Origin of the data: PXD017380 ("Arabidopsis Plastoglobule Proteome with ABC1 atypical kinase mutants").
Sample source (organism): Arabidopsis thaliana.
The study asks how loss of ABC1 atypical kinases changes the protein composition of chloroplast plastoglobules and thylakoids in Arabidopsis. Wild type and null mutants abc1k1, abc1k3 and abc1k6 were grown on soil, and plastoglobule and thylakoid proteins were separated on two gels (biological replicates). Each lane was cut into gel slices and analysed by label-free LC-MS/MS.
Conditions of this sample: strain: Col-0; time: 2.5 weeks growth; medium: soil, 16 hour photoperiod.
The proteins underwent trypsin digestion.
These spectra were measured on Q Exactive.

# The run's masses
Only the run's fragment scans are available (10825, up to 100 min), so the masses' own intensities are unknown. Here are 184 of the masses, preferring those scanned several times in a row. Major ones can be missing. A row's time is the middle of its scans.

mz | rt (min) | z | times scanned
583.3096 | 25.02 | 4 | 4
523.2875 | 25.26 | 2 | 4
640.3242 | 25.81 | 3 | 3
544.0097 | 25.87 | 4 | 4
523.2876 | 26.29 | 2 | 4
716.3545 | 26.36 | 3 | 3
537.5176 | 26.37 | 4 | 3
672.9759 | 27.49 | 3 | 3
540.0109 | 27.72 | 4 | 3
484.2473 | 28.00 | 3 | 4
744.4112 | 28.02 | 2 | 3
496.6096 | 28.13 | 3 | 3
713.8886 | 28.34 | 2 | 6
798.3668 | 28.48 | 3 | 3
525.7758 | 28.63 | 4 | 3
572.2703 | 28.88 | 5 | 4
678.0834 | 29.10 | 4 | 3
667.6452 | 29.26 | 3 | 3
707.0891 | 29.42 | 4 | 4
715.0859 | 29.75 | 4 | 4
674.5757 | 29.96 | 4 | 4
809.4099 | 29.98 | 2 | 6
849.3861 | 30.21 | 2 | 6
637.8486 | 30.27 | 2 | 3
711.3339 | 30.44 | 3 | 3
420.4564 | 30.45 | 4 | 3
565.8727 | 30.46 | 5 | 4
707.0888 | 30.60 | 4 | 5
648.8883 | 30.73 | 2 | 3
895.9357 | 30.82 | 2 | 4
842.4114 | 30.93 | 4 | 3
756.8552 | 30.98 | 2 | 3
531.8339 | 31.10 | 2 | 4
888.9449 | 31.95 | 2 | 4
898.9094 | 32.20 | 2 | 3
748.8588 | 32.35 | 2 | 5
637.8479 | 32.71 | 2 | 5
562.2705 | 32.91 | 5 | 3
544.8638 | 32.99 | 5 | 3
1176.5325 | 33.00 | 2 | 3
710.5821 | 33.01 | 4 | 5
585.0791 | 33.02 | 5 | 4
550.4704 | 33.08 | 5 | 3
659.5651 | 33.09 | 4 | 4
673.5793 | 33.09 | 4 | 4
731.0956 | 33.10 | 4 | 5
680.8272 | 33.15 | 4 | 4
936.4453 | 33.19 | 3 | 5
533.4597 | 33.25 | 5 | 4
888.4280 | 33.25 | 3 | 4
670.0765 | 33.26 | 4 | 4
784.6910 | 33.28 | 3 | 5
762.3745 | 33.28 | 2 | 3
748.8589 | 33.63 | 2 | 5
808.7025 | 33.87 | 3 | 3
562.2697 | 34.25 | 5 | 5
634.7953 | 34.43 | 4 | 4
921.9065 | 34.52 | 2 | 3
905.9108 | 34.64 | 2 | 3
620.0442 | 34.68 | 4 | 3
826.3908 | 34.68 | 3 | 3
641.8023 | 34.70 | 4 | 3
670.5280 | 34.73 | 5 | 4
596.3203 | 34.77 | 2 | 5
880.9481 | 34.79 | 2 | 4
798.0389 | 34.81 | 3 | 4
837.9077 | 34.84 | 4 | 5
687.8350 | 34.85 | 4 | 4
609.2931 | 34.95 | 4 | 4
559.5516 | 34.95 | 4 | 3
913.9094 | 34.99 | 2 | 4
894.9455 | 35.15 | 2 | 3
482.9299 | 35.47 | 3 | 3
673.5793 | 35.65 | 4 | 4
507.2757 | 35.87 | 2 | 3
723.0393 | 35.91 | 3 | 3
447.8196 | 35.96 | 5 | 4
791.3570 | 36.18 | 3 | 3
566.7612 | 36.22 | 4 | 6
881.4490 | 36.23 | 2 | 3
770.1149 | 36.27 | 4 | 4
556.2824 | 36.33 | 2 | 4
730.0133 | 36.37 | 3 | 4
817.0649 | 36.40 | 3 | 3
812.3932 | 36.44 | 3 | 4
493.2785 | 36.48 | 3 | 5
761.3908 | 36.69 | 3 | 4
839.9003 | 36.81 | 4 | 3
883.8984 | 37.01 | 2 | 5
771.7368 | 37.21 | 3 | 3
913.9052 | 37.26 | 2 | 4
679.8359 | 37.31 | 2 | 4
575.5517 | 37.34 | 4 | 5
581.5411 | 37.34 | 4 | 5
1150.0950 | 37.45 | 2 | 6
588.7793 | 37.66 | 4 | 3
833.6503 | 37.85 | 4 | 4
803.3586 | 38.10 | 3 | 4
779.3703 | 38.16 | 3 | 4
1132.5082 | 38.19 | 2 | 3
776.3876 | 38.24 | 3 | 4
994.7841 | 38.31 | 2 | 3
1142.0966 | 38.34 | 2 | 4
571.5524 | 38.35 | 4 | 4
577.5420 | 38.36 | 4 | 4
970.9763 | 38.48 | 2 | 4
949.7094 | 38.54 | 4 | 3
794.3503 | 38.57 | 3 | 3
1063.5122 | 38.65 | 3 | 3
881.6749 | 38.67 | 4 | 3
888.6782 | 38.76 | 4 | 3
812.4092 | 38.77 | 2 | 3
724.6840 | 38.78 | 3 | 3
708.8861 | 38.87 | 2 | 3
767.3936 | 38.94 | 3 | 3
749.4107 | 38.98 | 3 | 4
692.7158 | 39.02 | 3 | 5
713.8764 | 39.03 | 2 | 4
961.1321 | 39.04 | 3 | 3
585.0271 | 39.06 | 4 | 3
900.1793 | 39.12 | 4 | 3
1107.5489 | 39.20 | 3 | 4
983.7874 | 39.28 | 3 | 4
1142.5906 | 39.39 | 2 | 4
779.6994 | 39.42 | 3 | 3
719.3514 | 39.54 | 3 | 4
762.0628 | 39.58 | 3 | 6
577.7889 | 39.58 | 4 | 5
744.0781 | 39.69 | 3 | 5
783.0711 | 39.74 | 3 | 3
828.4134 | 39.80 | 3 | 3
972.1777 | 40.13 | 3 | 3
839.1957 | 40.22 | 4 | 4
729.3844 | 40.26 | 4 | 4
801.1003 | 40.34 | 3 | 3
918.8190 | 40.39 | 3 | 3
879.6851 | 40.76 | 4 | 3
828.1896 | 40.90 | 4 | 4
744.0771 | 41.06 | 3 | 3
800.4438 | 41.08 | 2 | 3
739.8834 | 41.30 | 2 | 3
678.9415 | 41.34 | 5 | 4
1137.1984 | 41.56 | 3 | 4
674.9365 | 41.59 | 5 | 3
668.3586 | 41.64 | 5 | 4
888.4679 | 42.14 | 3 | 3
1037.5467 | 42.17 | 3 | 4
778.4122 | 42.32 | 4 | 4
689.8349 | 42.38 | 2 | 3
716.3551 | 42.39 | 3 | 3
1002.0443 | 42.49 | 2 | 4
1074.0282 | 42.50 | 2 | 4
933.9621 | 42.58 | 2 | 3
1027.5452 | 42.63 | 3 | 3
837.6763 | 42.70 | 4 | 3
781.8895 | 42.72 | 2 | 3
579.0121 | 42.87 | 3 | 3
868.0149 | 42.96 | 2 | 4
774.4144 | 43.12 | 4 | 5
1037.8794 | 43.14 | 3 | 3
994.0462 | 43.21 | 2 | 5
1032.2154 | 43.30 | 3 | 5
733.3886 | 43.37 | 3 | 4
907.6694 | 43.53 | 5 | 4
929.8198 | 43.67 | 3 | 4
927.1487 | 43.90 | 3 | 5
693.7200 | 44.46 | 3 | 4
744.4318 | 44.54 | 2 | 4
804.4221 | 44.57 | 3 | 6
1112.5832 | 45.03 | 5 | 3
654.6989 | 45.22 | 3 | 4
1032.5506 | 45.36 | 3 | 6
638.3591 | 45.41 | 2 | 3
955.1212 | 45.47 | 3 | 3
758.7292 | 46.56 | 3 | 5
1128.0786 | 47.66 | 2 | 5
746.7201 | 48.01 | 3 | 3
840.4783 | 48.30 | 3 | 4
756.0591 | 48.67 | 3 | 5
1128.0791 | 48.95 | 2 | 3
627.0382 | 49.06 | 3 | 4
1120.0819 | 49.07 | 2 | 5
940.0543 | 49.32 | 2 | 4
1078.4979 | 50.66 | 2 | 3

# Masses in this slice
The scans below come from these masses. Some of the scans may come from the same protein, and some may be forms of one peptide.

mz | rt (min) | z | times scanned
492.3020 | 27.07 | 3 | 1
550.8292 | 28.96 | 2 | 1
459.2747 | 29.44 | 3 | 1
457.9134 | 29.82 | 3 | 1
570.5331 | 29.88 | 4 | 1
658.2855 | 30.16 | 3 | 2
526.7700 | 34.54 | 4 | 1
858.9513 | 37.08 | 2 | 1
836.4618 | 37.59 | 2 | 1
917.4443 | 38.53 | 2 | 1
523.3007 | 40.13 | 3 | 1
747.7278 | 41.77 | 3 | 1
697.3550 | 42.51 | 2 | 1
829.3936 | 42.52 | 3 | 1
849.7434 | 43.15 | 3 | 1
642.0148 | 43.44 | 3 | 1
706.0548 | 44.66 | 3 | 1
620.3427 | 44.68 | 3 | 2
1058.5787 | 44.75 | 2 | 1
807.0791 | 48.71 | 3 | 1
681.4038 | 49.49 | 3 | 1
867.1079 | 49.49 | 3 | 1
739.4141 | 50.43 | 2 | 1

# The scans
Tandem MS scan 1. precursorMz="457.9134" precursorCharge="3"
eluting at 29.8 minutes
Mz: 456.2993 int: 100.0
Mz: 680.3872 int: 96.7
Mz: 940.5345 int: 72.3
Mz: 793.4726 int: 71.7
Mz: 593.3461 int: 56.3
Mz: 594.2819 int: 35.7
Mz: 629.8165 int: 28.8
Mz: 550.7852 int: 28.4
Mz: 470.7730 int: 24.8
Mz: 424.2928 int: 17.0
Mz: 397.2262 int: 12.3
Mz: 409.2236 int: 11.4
Peaks accounted for: y_4 456.2993 | y_5 593.3461 | y_6 680.3872 | y_7 793.4726 | y_8 940.5345 | y_8^2 470.7730 | y_9^2 550.7852 | y_11^2 629.8165
Best match: LASC(+57.02)FLSHPIAR
Match confidence: secure, 99%

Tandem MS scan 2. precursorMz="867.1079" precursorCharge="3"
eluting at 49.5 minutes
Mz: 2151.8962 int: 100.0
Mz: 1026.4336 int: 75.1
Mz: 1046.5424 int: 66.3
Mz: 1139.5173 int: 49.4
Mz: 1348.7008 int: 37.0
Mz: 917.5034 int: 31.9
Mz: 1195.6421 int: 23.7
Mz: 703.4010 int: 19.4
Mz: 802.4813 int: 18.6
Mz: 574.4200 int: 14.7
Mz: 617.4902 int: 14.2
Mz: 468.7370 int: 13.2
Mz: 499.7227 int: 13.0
Peaks accounted for: y_6 703.4010 | y_7 802.4813 | y_8 917.5034 | y_9 1046.5424 | b_9 1026.4336 | b_10 1139.5173
Best match: TDRFDGNGYLISTIEDVVTTLNR
Match confidence: probable, 90%

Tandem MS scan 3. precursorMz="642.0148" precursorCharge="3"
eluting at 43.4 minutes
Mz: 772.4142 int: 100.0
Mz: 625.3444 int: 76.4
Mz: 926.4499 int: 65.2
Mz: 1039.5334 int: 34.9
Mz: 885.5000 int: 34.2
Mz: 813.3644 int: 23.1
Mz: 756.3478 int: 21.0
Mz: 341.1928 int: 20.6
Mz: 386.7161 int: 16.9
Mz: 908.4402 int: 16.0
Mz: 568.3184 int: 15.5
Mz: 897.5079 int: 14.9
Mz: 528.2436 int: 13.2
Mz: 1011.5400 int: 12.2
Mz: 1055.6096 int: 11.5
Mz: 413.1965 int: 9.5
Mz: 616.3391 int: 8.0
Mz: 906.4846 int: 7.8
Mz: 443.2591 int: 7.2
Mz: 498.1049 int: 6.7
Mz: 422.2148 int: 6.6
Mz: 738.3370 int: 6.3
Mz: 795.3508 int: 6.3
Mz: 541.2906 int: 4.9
Peaks accounted for: y_3 341.1928 | y_6 568.3184 | y_7 625.3444 | y_8 772.4142 | y_8^2 386.7161 | y_9 885.5000 | y_9^2 443.2591 | y_11 1055.6096 | b_4 413.1965 | b_7 756.3478 | b_9 926.4499 | b_10 1039.5334 | b_7-H2O 738.3370 | b_9-H2O 908.4402 | a_10 1011.5400
Best match: IPSDLDDLGLLFGGGLHGK
Match confidence: secure, 98%

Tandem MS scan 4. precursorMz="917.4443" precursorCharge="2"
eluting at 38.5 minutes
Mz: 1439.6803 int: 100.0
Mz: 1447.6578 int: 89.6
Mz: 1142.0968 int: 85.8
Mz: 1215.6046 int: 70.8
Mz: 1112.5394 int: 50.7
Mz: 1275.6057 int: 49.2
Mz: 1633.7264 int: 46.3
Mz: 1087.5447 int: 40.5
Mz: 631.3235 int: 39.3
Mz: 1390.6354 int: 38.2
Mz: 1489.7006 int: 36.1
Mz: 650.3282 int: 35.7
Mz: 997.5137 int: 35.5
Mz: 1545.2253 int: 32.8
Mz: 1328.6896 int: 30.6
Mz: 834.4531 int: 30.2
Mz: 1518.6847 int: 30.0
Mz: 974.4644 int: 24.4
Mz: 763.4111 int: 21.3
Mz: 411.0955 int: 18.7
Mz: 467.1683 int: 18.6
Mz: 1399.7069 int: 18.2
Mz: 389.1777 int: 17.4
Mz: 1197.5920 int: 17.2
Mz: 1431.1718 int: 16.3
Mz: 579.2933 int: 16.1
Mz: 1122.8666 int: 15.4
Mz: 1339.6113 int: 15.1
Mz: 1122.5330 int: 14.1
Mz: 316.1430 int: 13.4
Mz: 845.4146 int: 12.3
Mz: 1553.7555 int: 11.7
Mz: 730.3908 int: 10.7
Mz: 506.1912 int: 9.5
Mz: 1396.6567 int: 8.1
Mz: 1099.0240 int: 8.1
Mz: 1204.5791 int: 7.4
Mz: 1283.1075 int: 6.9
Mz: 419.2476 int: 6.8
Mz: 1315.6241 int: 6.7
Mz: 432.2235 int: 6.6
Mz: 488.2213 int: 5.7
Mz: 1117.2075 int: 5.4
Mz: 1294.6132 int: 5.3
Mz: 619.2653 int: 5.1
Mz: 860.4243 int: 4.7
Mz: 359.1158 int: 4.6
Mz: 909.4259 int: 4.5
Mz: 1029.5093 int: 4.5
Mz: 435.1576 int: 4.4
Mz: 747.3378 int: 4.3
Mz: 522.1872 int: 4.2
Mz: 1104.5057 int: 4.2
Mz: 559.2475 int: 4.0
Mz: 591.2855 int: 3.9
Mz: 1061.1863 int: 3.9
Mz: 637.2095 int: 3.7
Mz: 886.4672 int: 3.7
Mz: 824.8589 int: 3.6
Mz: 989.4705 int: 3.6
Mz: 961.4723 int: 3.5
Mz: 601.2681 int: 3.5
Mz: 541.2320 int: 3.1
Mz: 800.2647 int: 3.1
Peaks accounted for: y_3 419.2476 | y_5 631.3235 | y_6 730.3908 | y_7 845.4146 | y_8 974.4644 | y_9 1087.5447 | y_10 1215.6046 | y_11 1328.6896 | y_12 1399.7069 | b_4 435.1576 | b_5 506.1912 | b_7 747.3378 | b_8 860.4243 | b_9 989.4705 | b_10 1104.5057 | y_10-H2O 1197.5920 | b_6-H2O 601.2681 | a_9 961.4723
Best match: SEAM(+15.99)ALQLEDVPDFPR
Match confidence: secure, 99%

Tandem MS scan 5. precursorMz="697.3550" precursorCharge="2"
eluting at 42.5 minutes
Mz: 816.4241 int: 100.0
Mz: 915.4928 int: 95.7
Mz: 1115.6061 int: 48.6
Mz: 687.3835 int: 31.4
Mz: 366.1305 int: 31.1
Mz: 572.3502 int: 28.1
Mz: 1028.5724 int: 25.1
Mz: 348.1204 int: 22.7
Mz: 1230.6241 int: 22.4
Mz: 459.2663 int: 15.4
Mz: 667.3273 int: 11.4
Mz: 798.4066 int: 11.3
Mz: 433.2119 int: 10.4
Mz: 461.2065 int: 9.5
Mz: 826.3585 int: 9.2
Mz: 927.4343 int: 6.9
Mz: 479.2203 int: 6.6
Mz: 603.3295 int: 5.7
Peaks accounted for: y_4 459.2663 | y_5 572.3502 | y_6 687.3835 | y_7 816.4241 | y_8 915.4928 | y_9 1028.5724 | y_10 1115.6061 | y_11 1230.6241 | b_3 366.1305 | b_4 479.2203 | y_7-H2O 798.4066 | b_3-H2O 348.1204 | b_4-H2O 461.2065
Best match: YDSLVEDILGNR
Match confidence: secure, 99%

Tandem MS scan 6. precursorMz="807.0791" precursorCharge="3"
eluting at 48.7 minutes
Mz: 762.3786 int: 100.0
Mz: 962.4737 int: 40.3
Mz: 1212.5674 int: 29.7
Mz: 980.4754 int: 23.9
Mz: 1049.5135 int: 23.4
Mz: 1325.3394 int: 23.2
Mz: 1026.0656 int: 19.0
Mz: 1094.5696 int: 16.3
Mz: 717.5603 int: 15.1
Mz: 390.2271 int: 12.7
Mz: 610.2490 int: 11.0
Peaks accounted for: y_4 390.2271 | y_10 962.4737 | y_11 1049.5135 | y_12 1212.5674 | b_5 610.2490 | b_9 980.4754
Best match: YAM(+15.99)DLSGLLLLYSSLGDAEGVSK picked at isotope +1
Match confidence: probable, 90%

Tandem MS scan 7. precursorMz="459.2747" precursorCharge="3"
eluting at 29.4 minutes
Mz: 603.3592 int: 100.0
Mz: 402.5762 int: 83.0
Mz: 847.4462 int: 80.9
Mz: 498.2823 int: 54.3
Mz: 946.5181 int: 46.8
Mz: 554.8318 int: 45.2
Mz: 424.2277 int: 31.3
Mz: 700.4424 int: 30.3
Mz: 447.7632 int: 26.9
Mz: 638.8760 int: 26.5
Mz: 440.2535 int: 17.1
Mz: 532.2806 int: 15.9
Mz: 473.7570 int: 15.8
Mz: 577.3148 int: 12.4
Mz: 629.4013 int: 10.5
Peaks accounted for: y_6 629.4013 | y_7 700.4424 | y_8^2 447.7632 | y_9^2 498.2823 | y_10^2 554.8318 | y_11^2 603.3592 | y_11^3 402.5762 | y_12^2 638.8760 | int. PLTH(+57.02)A 577.3148
Best match: VAPLTH(+57.02)AVGNVLK
Match confidence: probable, 90%

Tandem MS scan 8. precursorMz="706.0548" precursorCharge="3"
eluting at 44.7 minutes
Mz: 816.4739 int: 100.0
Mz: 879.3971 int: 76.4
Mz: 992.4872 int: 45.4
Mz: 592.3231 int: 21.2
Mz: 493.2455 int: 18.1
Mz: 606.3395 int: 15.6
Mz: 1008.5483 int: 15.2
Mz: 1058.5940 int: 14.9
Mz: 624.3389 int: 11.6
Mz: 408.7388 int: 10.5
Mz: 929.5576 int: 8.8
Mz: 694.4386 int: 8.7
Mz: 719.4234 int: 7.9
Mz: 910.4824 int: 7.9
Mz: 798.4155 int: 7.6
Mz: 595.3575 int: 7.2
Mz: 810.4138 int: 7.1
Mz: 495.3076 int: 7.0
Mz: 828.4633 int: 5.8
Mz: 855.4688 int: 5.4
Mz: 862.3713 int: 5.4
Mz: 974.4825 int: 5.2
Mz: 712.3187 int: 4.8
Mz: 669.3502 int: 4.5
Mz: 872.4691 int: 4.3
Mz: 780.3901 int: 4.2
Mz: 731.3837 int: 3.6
Peaks accounted for: y_5 606.3395 | y_6 719.4234 | y_7 816.4739 | y_7^2 408.7388 | y_8 929.5576 | y_9 1058.5940 | y_16-NH3^2 855.4688
Best match: EFIPQSGISVEIPINGIFR
Match confidence: probable, 90%

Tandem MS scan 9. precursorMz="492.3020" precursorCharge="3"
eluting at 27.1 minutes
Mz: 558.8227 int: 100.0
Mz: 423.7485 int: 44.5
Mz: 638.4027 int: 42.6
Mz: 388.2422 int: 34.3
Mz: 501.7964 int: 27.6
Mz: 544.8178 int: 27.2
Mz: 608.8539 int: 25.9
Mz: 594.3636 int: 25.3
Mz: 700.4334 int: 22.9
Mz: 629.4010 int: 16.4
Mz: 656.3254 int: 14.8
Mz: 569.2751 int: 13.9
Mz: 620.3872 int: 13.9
Peaks accounted for: y_6 629.4010 | y_7 700.4334 | b_6 638.4027 | b_8^2 423.7485 | b_10^2 501.7964 | b_11^2 558.8227 | b_6-H2O 620.3872
Best match: RVAPLTHAVGNVLK
Match confidence: probable, 90%

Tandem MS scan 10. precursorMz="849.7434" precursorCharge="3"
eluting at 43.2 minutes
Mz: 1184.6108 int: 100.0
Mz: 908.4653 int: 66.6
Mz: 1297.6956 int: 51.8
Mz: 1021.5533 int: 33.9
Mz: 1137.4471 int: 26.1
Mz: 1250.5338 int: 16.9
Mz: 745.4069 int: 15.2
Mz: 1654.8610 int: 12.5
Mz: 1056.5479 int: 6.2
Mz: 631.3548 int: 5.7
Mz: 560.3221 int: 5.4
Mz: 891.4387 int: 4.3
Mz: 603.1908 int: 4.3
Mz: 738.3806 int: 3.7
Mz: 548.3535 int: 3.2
Peaks accounted for: y_4 560.3221 | y_5 631.3548 | y_6 745.4069 | y_7 908.4653 | y_8 1021.5533 | y_9 1184.6108 | y_10 1297.6956 | y_13 1654.8610 | b_10 1137.4471 | b_11 1250.5338 | y_7-NH3 891.4387
Best match: TAAYQNDEEDIIYIYNAYLHK
Match confidence: probable, 90%

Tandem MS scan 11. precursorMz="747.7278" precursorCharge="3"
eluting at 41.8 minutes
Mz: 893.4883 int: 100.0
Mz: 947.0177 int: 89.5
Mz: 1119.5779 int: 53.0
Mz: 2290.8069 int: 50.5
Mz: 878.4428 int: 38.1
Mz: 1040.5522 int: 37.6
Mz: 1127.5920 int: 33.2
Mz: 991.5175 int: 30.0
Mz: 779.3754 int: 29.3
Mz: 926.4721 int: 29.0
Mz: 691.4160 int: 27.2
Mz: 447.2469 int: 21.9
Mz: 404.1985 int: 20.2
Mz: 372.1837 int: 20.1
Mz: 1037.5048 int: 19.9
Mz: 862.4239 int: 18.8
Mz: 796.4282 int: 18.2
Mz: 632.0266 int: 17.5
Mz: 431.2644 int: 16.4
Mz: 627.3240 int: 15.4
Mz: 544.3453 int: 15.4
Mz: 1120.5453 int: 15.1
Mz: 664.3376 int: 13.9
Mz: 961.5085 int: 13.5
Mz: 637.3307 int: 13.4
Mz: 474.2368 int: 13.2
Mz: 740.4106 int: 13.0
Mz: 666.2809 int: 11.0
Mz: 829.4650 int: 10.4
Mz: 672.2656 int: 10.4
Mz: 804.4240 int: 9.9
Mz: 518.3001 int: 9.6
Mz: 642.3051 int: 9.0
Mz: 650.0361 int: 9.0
Peaks accounted for: y_4 474.2368 | y_7 796.4282 | y_8 893.4883 | y_8^2 447.2469 | y_9 1040.5522 | y_10 1127.5920 | y_17^2 947.0177
Best match: NSFPSLQNLLSFPPPKPSDR
Match confidence: probable, 90%

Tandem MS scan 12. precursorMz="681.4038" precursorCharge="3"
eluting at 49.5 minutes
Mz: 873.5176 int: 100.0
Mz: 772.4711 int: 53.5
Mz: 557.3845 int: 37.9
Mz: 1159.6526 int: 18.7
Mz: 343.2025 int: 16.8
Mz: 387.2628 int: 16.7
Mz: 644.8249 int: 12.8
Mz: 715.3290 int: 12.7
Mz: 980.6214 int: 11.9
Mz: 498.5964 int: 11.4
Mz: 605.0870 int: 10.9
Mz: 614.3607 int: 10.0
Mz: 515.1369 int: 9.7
Peaks accounted for: y_5 557.3845 | y_7 772.4711 | y_8 873.5176 | b_7 614.3607
Best match: LGSIVSGIIDTITSQAVIVR
Match confidence: uncertain, 60%
Also possible: another sequence or form, uncertain, 40%

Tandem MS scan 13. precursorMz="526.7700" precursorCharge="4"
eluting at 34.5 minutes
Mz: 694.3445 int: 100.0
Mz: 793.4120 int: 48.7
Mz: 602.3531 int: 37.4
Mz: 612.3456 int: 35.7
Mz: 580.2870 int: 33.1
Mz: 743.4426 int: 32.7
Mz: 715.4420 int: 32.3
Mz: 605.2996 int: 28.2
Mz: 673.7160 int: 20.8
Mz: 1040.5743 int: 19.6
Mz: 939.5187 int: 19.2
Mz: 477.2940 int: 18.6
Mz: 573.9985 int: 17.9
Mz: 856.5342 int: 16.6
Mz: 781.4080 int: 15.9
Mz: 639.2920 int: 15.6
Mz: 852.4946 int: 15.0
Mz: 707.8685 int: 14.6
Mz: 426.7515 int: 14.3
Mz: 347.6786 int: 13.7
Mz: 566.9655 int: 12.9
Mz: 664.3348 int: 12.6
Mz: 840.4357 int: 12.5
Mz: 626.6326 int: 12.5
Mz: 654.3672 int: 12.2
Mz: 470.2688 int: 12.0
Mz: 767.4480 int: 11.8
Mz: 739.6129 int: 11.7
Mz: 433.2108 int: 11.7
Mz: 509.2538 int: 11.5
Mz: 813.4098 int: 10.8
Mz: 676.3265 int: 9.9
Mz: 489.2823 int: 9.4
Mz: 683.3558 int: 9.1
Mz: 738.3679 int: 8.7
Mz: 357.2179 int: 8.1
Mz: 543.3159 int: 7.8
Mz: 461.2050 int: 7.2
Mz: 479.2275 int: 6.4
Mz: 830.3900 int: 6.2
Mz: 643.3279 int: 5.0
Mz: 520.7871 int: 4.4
Peaks accounted for: y_5 602.3531 | y_6 715.4420 | y_7 852.4946 | y_7^2 426.7515 | y_8 939.5187 | y_8^2 470.2688 | y_9 1040.5743 | y_9^2 520.7871 | y_14^2 813.4098 | y_16^3 626.6326 | y_17^3 664.3348 | b_6 683.3558 | b_7 830.3900 | y_3-NH3 357.2179 | y_14-CH4SO^2 781.4080
Best match: LIDHFGM(+15.99)AYTSHILDQVK
Match confidence: secure, 99%

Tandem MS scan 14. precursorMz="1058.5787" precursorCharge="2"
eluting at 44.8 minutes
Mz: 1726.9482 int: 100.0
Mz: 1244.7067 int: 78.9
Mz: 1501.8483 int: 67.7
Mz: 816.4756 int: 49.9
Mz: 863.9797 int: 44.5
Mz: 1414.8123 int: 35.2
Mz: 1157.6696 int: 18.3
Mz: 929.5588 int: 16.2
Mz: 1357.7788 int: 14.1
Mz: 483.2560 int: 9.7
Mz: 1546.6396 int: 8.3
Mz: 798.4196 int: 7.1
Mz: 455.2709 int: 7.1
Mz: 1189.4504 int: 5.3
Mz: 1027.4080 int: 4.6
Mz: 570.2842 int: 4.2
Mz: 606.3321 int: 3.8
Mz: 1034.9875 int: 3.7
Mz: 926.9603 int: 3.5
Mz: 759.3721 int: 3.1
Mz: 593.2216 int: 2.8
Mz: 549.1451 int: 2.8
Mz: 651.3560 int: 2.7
The same neutral mass as scan 8, in a different charge state and at about the same time. Recurring here: scan 8's y_5, y_7 and y_8.
Peaks accounted for: y_5 606.3321 | y_7 816.4756 | y_8 929.5588 | y_10 1157.6696 | y_11 1244.7067 | y_12 1357.7788 | y_13 1414.8123 | y_14 1501.8483 | y_16 1726.9482 | y_16^2 863.9797 | b_7 759.3721 | int. PQSGI 483.2560
Best match: EFIPQSGISVEIPINGIFR
Match confidence: secure, 99%

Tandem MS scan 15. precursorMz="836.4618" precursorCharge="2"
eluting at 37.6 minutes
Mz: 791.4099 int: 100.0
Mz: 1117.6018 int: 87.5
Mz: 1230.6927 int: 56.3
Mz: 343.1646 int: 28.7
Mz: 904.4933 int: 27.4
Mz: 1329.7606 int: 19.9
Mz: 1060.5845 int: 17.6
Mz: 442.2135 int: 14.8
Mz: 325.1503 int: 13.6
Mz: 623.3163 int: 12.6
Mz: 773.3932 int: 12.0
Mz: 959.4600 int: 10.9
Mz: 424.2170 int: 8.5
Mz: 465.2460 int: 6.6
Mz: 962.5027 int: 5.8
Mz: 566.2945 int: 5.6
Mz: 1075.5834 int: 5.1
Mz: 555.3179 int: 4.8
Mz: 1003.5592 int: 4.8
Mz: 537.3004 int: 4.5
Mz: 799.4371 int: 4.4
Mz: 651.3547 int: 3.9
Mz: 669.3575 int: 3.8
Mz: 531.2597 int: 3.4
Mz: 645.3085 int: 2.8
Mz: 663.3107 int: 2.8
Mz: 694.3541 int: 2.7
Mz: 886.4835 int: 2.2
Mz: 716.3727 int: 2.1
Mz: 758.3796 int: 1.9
Peaks accounted for: y_4 465.2460 | y_5 566.2945 | y_6 623.3163 | y_7 694.3541 | y_8 791.4099 | y_9 904.4933 | y_10 1003.5592 | y_11 1060.5845 | y_12 1117.6018 | y_13 1230.6927 | y_14 1329.7606 | b_3 343.1646 | b_5 555.3179 | b_7 669.3575 | y_8-H2O 773.3932 | y_9-H2O 886.4835 | b_3-H2O 325.1503 | b_4-H2O 424.2170 | b_5-H2O 537.3004 | b_7-H2O 651.3547 | int. PAGTGF 531.2597
Best match: ENVVLGGVIPAGTGFNK
Match confidence: secure, 99%

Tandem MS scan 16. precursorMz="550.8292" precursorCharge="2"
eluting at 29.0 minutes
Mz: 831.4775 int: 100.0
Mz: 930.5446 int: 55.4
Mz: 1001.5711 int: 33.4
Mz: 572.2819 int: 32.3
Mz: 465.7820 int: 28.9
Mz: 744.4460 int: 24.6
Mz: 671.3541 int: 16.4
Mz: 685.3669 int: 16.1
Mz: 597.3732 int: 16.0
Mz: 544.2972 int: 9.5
Peaks accounted for: y_5 597.3732 | y_6 744.4460 | y_7 831.4775 | y_8 930.5446 | y_8^2 465.7820 | y_9 1001.5711
Best match: VAVSFTHVIK
Match confidence: secure, 99%

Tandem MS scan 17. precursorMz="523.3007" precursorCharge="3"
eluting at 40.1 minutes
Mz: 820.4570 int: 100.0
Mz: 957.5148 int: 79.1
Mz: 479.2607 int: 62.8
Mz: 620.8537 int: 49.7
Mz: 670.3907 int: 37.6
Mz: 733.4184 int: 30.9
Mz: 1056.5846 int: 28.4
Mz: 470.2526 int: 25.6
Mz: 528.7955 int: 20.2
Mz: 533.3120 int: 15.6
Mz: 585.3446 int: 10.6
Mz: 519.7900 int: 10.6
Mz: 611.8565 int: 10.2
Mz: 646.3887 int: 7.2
Peaks accounted for: y_5 533.3120 | y_6 646.3887 | y_7 733.4184 | y_8 820.4570 | y_9 957.5148 | y_9^2 479.2607 | y_10 1056.5846 | y_10^2 528.7955 | y_11^2 585.3446 | y_12^2 620.8537 | y_13^2 670.3907 | y_9-H2O^2 470.2526 | y_10-H2O^2 519.7900 | y_12-H2O^2 611.8565
Best match: DLVAIVHSSLLGTSR
Match confidence: secure, 99%

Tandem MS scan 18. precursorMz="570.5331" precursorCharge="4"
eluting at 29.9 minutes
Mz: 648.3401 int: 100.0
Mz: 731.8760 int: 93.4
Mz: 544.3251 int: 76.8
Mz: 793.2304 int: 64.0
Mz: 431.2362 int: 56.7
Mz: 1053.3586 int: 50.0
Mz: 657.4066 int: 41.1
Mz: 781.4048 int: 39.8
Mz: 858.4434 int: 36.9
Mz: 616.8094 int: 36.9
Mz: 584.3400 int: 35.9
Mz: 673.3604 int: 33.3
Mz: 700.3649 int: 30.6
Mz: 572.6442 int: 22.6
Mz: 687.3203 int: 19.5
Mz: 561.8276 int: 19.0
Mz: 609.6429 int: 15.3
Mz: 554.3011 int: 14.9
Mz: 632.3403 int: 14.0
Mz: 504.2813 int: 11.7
Peaks accounted for: y_6 648.3401 | y_13^2 731.8760 | y_14^2 781.4048 | y_16^2 858.4434 | y_6-CH4SO 584.3400
Best match: ESAFEGPVFTHSDVKPGM(+15.99)VTK
Match confidence: uncertain, 60%
Also possible: another sequence or form, uncertain, 40%

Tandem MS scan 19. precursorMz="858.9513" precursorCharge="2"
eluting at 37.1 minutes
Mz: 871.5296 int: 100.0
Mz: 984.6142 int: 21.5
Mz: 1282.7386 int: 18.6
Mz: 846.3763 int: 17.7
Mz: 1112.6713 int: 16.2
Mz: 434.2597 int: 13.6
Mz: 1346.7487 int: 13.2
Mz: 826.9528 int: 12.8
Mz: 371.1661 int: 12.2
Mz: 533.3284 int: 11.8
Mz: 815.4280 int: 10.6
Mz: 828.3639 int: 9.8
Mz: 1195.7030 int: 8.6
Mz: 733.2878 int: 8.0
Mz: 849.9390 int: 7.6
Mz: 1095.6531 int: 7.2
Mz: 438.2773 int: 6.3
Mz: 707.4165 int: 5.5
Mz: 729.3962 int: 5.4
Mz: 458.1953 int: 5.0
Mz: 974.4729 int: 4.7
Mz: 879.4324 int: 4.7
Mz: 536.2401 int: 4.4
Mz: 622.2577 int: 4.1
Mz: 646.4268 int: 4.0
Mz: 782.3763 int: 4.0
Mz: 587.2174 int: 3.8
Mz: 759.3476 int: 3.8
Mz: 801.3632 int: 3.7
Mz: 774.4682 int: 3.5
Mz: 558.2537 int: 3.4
Peaks accounted for: y_4 434.2597 | y_5 533.3284 | y_6 646.4268 | y_7 774.4682 | y_8 871.5296 | y_9 984.6142 | y_10 1112.6713 | y_12 1346.7487 | y_15^2 815.4280 | b_5 458.1953 | b_7 733.2878 | b_8 846.3763 | y_10-NH3 1095.6531 | y_11-CH4SO 1195.7030 | y_12-CH4SO 1282.7386 | b_6-H2O 587.2174 | b_8-CH4SO 782.3763 | b_8-H2O 828.3639 | prec-CH4SO^2 826.9528 | prec-H2O^2 849.9390
Best match: SPDASM(+15.99)QLPQIVSSLK
Match confidence: secure, 99%

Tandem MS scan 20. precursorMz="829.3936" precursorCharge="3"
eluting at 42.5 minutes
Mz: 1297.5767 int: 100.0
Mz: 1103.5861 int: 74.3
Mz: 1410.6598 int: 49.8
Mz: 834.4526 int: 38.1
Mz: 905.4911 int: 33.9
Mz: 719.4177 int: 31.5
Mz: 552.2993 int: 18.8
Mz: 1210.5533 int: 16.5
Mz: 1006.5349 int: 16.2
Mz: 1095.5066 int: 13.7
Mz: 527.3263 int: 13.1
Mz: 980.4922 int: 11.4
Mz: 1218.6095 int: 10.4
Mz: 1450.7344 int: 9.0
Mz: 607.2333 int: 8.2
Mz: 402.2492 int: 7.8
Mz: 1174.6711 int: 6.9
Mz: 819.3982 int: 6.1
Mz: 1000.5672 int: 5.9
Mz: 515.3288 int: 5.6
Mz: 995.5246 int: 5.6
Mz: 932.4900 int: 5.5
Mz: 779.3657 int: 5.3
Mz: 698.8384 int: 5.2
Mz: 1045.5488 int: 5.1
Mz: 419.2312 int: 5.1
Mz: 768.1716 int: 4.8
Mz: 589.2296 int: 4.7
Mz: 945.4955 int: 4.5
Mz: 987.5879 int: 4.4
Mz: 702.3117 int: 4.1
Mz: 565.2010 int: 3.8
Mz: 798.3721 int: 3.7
Peaks accounted for: y_4 402.2492 | y_5 515.3288 | y_7 719.4177 | y_8 834.4526 | y_9 905.4911 | y_10 1006.5349 | y_11 1103.5861 | y_11^2 552.2993 | y_12 1218.6095 | b_5 607.2333 | b_7 819.3982 | b_5-H2O 589.2296 | b_6-H2O 702.3117
Best match: TDFQDIVM(+15.99)ASGSDPTADGFIGGIR
Match confidence: probable, 90%
Probably mixed in: VFISDDFDGELFPR (2+, m/z 828.90): y_8 980.4922 | y_9 1095.5066 | y_11 1297.5767 | y_12 1410.6598

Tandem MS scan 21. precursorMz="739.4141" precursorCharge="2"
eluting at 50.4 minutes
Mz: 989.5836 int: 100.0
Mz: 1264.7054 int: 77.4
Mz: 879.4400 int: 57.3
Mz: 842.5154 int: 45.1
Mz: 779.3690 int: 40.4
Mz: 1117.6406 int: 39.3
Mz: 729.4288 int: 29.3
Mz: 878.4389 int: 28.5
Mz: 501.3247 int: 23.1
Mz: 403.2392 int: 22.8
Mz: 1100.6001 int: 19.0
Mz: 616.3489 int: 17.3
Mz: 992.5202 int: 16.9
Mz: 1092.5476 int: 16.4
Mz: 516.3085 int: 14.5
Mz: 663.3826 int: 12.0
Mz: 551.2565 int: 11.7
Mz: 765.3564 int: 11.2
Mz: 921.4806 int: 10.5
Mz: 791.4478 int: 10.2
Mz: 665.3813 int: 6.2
Peaks accounted for: y_5 616.3489 | y_6 729.4288 | y_7 842.5154 | y_8 989.5836 | y_9 1117.6406 | y_10 1264.7054
Best match: NVFQFLLDNVLR
Match confidence: secure, 99%

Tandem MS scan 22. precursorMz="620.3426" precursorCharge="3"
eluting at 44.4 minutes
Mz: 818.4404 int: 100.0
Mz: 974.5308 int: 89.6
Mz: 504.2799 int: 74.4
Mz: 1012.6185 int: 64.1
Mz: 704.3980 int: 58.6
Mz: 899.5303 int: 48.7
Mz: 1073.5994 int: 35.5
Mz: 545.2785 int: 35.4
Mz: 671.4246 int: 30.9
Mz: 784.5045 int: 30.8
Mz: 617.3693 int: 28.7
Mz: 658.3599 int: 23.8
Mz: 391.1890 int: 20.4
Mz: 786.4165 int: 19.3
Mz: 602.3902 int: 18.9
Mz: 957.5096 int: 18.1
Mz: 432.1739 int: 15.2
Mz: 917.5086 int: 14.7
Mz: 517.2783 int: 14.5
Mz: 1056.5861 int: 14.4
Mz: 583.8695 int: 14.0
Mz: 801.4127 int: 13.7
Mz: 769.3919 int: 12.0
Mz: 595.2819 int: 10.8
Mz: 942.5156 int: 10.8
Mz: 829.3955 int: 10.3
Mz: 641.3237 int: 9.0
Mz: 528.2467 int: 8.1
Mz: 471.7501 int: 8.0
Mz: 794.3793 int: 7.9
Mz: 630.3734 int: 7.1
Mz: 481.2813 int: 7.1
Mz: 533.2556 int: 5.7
Peaks accounted for: y_4 504.2799 | y_5 617.3693 | y_6 704.3980 | y_7 818.4404 | y_8 917.5086 | y_9 974.5308 | y_10 1073.5994 | b_5 545.2785 | b_6 658.3599 | b_7 786.4165 | b_9 942.5156 | y_7-NH3 801.4127 | y_9-NH3 957.5096 | b_5-CH4SO 481.2813 | b_5-NH3 528.2467 | b_7-NH3 769.3919
Best match: NLM(+15.99)GILQVGVNSIISER
Match confidence: secure, 99%

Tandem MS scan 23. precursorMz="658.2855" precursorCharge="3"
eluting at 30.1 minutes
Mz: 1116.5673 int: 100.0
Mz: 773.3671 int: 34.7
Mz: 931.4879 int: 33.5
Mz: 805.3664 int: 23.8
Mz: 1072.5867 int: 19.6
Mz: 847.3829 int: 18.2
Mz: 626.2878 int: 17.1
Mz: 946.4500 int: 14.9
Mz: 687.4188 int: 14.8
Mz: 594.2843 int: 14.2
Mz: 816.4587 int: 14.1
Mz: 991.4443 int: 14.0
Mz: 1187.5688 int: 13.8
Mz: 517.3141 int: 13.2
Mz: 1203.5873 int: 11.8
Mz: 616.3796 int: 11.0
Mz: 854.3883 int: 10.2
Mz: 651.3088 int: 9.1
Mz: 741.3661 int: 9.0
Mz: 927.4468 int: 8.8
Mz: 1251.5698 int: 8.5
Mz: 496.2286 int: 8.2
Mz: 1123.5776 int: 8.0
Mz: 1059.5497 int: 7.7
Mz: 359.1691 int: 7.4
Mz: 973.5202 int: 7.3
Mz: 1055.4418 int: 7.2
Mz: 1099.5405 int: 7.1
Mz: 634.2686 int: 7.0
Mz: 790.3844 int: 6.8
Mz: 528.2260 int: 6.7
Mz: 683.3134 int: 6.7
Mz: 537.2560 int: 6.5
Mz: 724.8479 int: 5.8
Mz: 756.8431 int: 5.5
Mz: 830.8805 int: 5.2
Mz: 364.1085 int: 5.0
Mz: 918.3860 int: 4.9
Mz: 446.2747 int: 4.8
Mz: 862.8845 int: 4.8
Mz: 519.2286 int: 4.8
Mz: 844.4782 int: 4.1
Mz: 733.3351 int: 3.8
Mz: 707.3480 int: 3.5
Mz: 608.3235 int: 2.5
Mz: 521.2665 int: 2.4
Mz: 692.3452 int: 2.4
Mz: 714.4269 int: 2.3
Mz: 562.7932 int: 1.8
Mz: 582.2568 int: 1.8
Peaks accounted for: y_11 1251.5698 | y_11^2 626.2878 | y_12^2 683.3134 | y_13^2 756.8431 | y_14^2 805.3664 | y_15^2 862.8845 | b_8 918.3860 | b_9 1055.4418 | b_9^2 528.2260 | b_9-H2O^2 519.2286
Best match: M(+15.99)TDPFNPVHMM(+31.99)SFSGAR
Match confidence: outside chance, 20%
Also possible: M(+15.99)TDPFNPVHM(+31.99)MSFSGAR, outside chance, 15%; another sequence or form, favoured, 65%
Positional isomers that this scan does not fully resolve.

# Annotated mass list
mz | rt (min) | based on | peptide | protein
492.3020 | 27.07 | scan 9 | RVAPLTHAVGNVLK | TPT
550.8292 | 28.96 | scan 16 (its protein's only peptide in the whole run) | VAVSFTHVIK | XPT (rests on one peptide)
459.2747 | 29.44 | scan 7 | VAPLTH(+57.02)AVGNVLK | TPT
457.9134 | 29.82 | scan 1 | LASC(+57.02)FLSHPIAR | NUP205
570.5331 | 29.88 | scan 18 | ESAFEGPVFTHSDVKPGM(+15.99)VTK (uncertain) | RRP5, if the peptide is right
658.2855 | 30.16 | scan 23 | M(+15.99)TDPFNPVHMM(+31.99)SFSGAR (only a guess) | rpoC2, if the peptide is right
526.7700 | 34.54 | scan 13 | LIDHFGM(+15.99)AYTSHILDQVK | rpoC2
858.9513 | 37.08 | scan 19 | SPDASM(+15.99)QLPQIVSSLK | NUP205
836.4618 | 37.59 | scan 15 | ENVVLGGVIPAGTGFNK | rpoC2
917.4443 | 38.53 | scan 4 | SEAM(+15.99)ALQLEDVPDFPR | RRP5
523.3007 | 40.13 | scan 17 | DLVAIVHSSLLGTSR | NUP205
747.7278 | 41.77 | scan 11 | NSFPSLQNLLSFPPPKPSDR | NUP205
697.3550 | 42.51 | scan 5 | YDSLVEDILGNR | NUP205
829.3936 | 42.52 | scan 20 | TDFQDIVM(+15.99)ASGSDPTADGFIGGIR | NUP205
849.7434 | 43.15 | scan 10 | TAAYQNDEEDIIYIYNAYLHK | NUP205
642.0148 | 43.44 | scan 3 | IPSDLDDLGLLFGGGLHGK | RRP5
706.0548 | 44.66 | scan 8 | EFIPQSGISVEIPINGIFR | rpoC2
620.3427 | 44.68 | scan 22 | NLM(+15.99)GILQVGVNSIISER | NUP205
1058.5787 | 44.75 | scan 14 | EFIPQSGISVEIPINGIFR | rpoC2
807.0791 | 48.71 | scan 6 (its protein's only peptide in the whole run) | YAM(+15.99)DLSGLLLLYSSLGDAEGVSK picked at isotope +1 | At3g15980 (rests on one peptide)
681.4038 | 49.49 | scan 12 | LGSIVSGIIDTITSQAVIVR (uncertain) | RRP5, if the peptide is right
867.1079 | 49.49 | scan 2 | TDRFDGNGYLISTIEDVVTTLNR | GDPDL1
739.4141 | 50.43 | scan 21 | NVFQFLLDNVLR | NUP205

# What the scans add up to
- Scans 1, 5, 10, 11, 17, 19, 20, 21 and 22: 9 peptides of Nuclear pore complex protein NUP205 (NUP205, F4KBW6). These scans cover residues 6-20, 35-54, 294-317, 359-403, 752-768 and 1098-1125 of its 1838 residues.
- Scans 3 and 4: 2 peptides of rRNA biogenesis protein RRP5 (RRP5, F4J8K6). These scans cover residues 38-53 and 94-112 of its 1920 residues. Scans 12 and 18 may belong here too.
- Scans 7 and 9: 2 peptides of Triose phosphate/phosphate translocator TPT, chloroplastic (TPT, Q9ZSR7). These scans cover residues 346-359 of its 410 residues.
- Scans 8, 13, 14 and 15: 3 peptides of DNA-directed RNA polymerase subunit beta'' (rpoC2, P56764). These scans cover residues 26-43, 590-608 and 1309-1325 of its 1376 residues. Scan 23 may belong here too.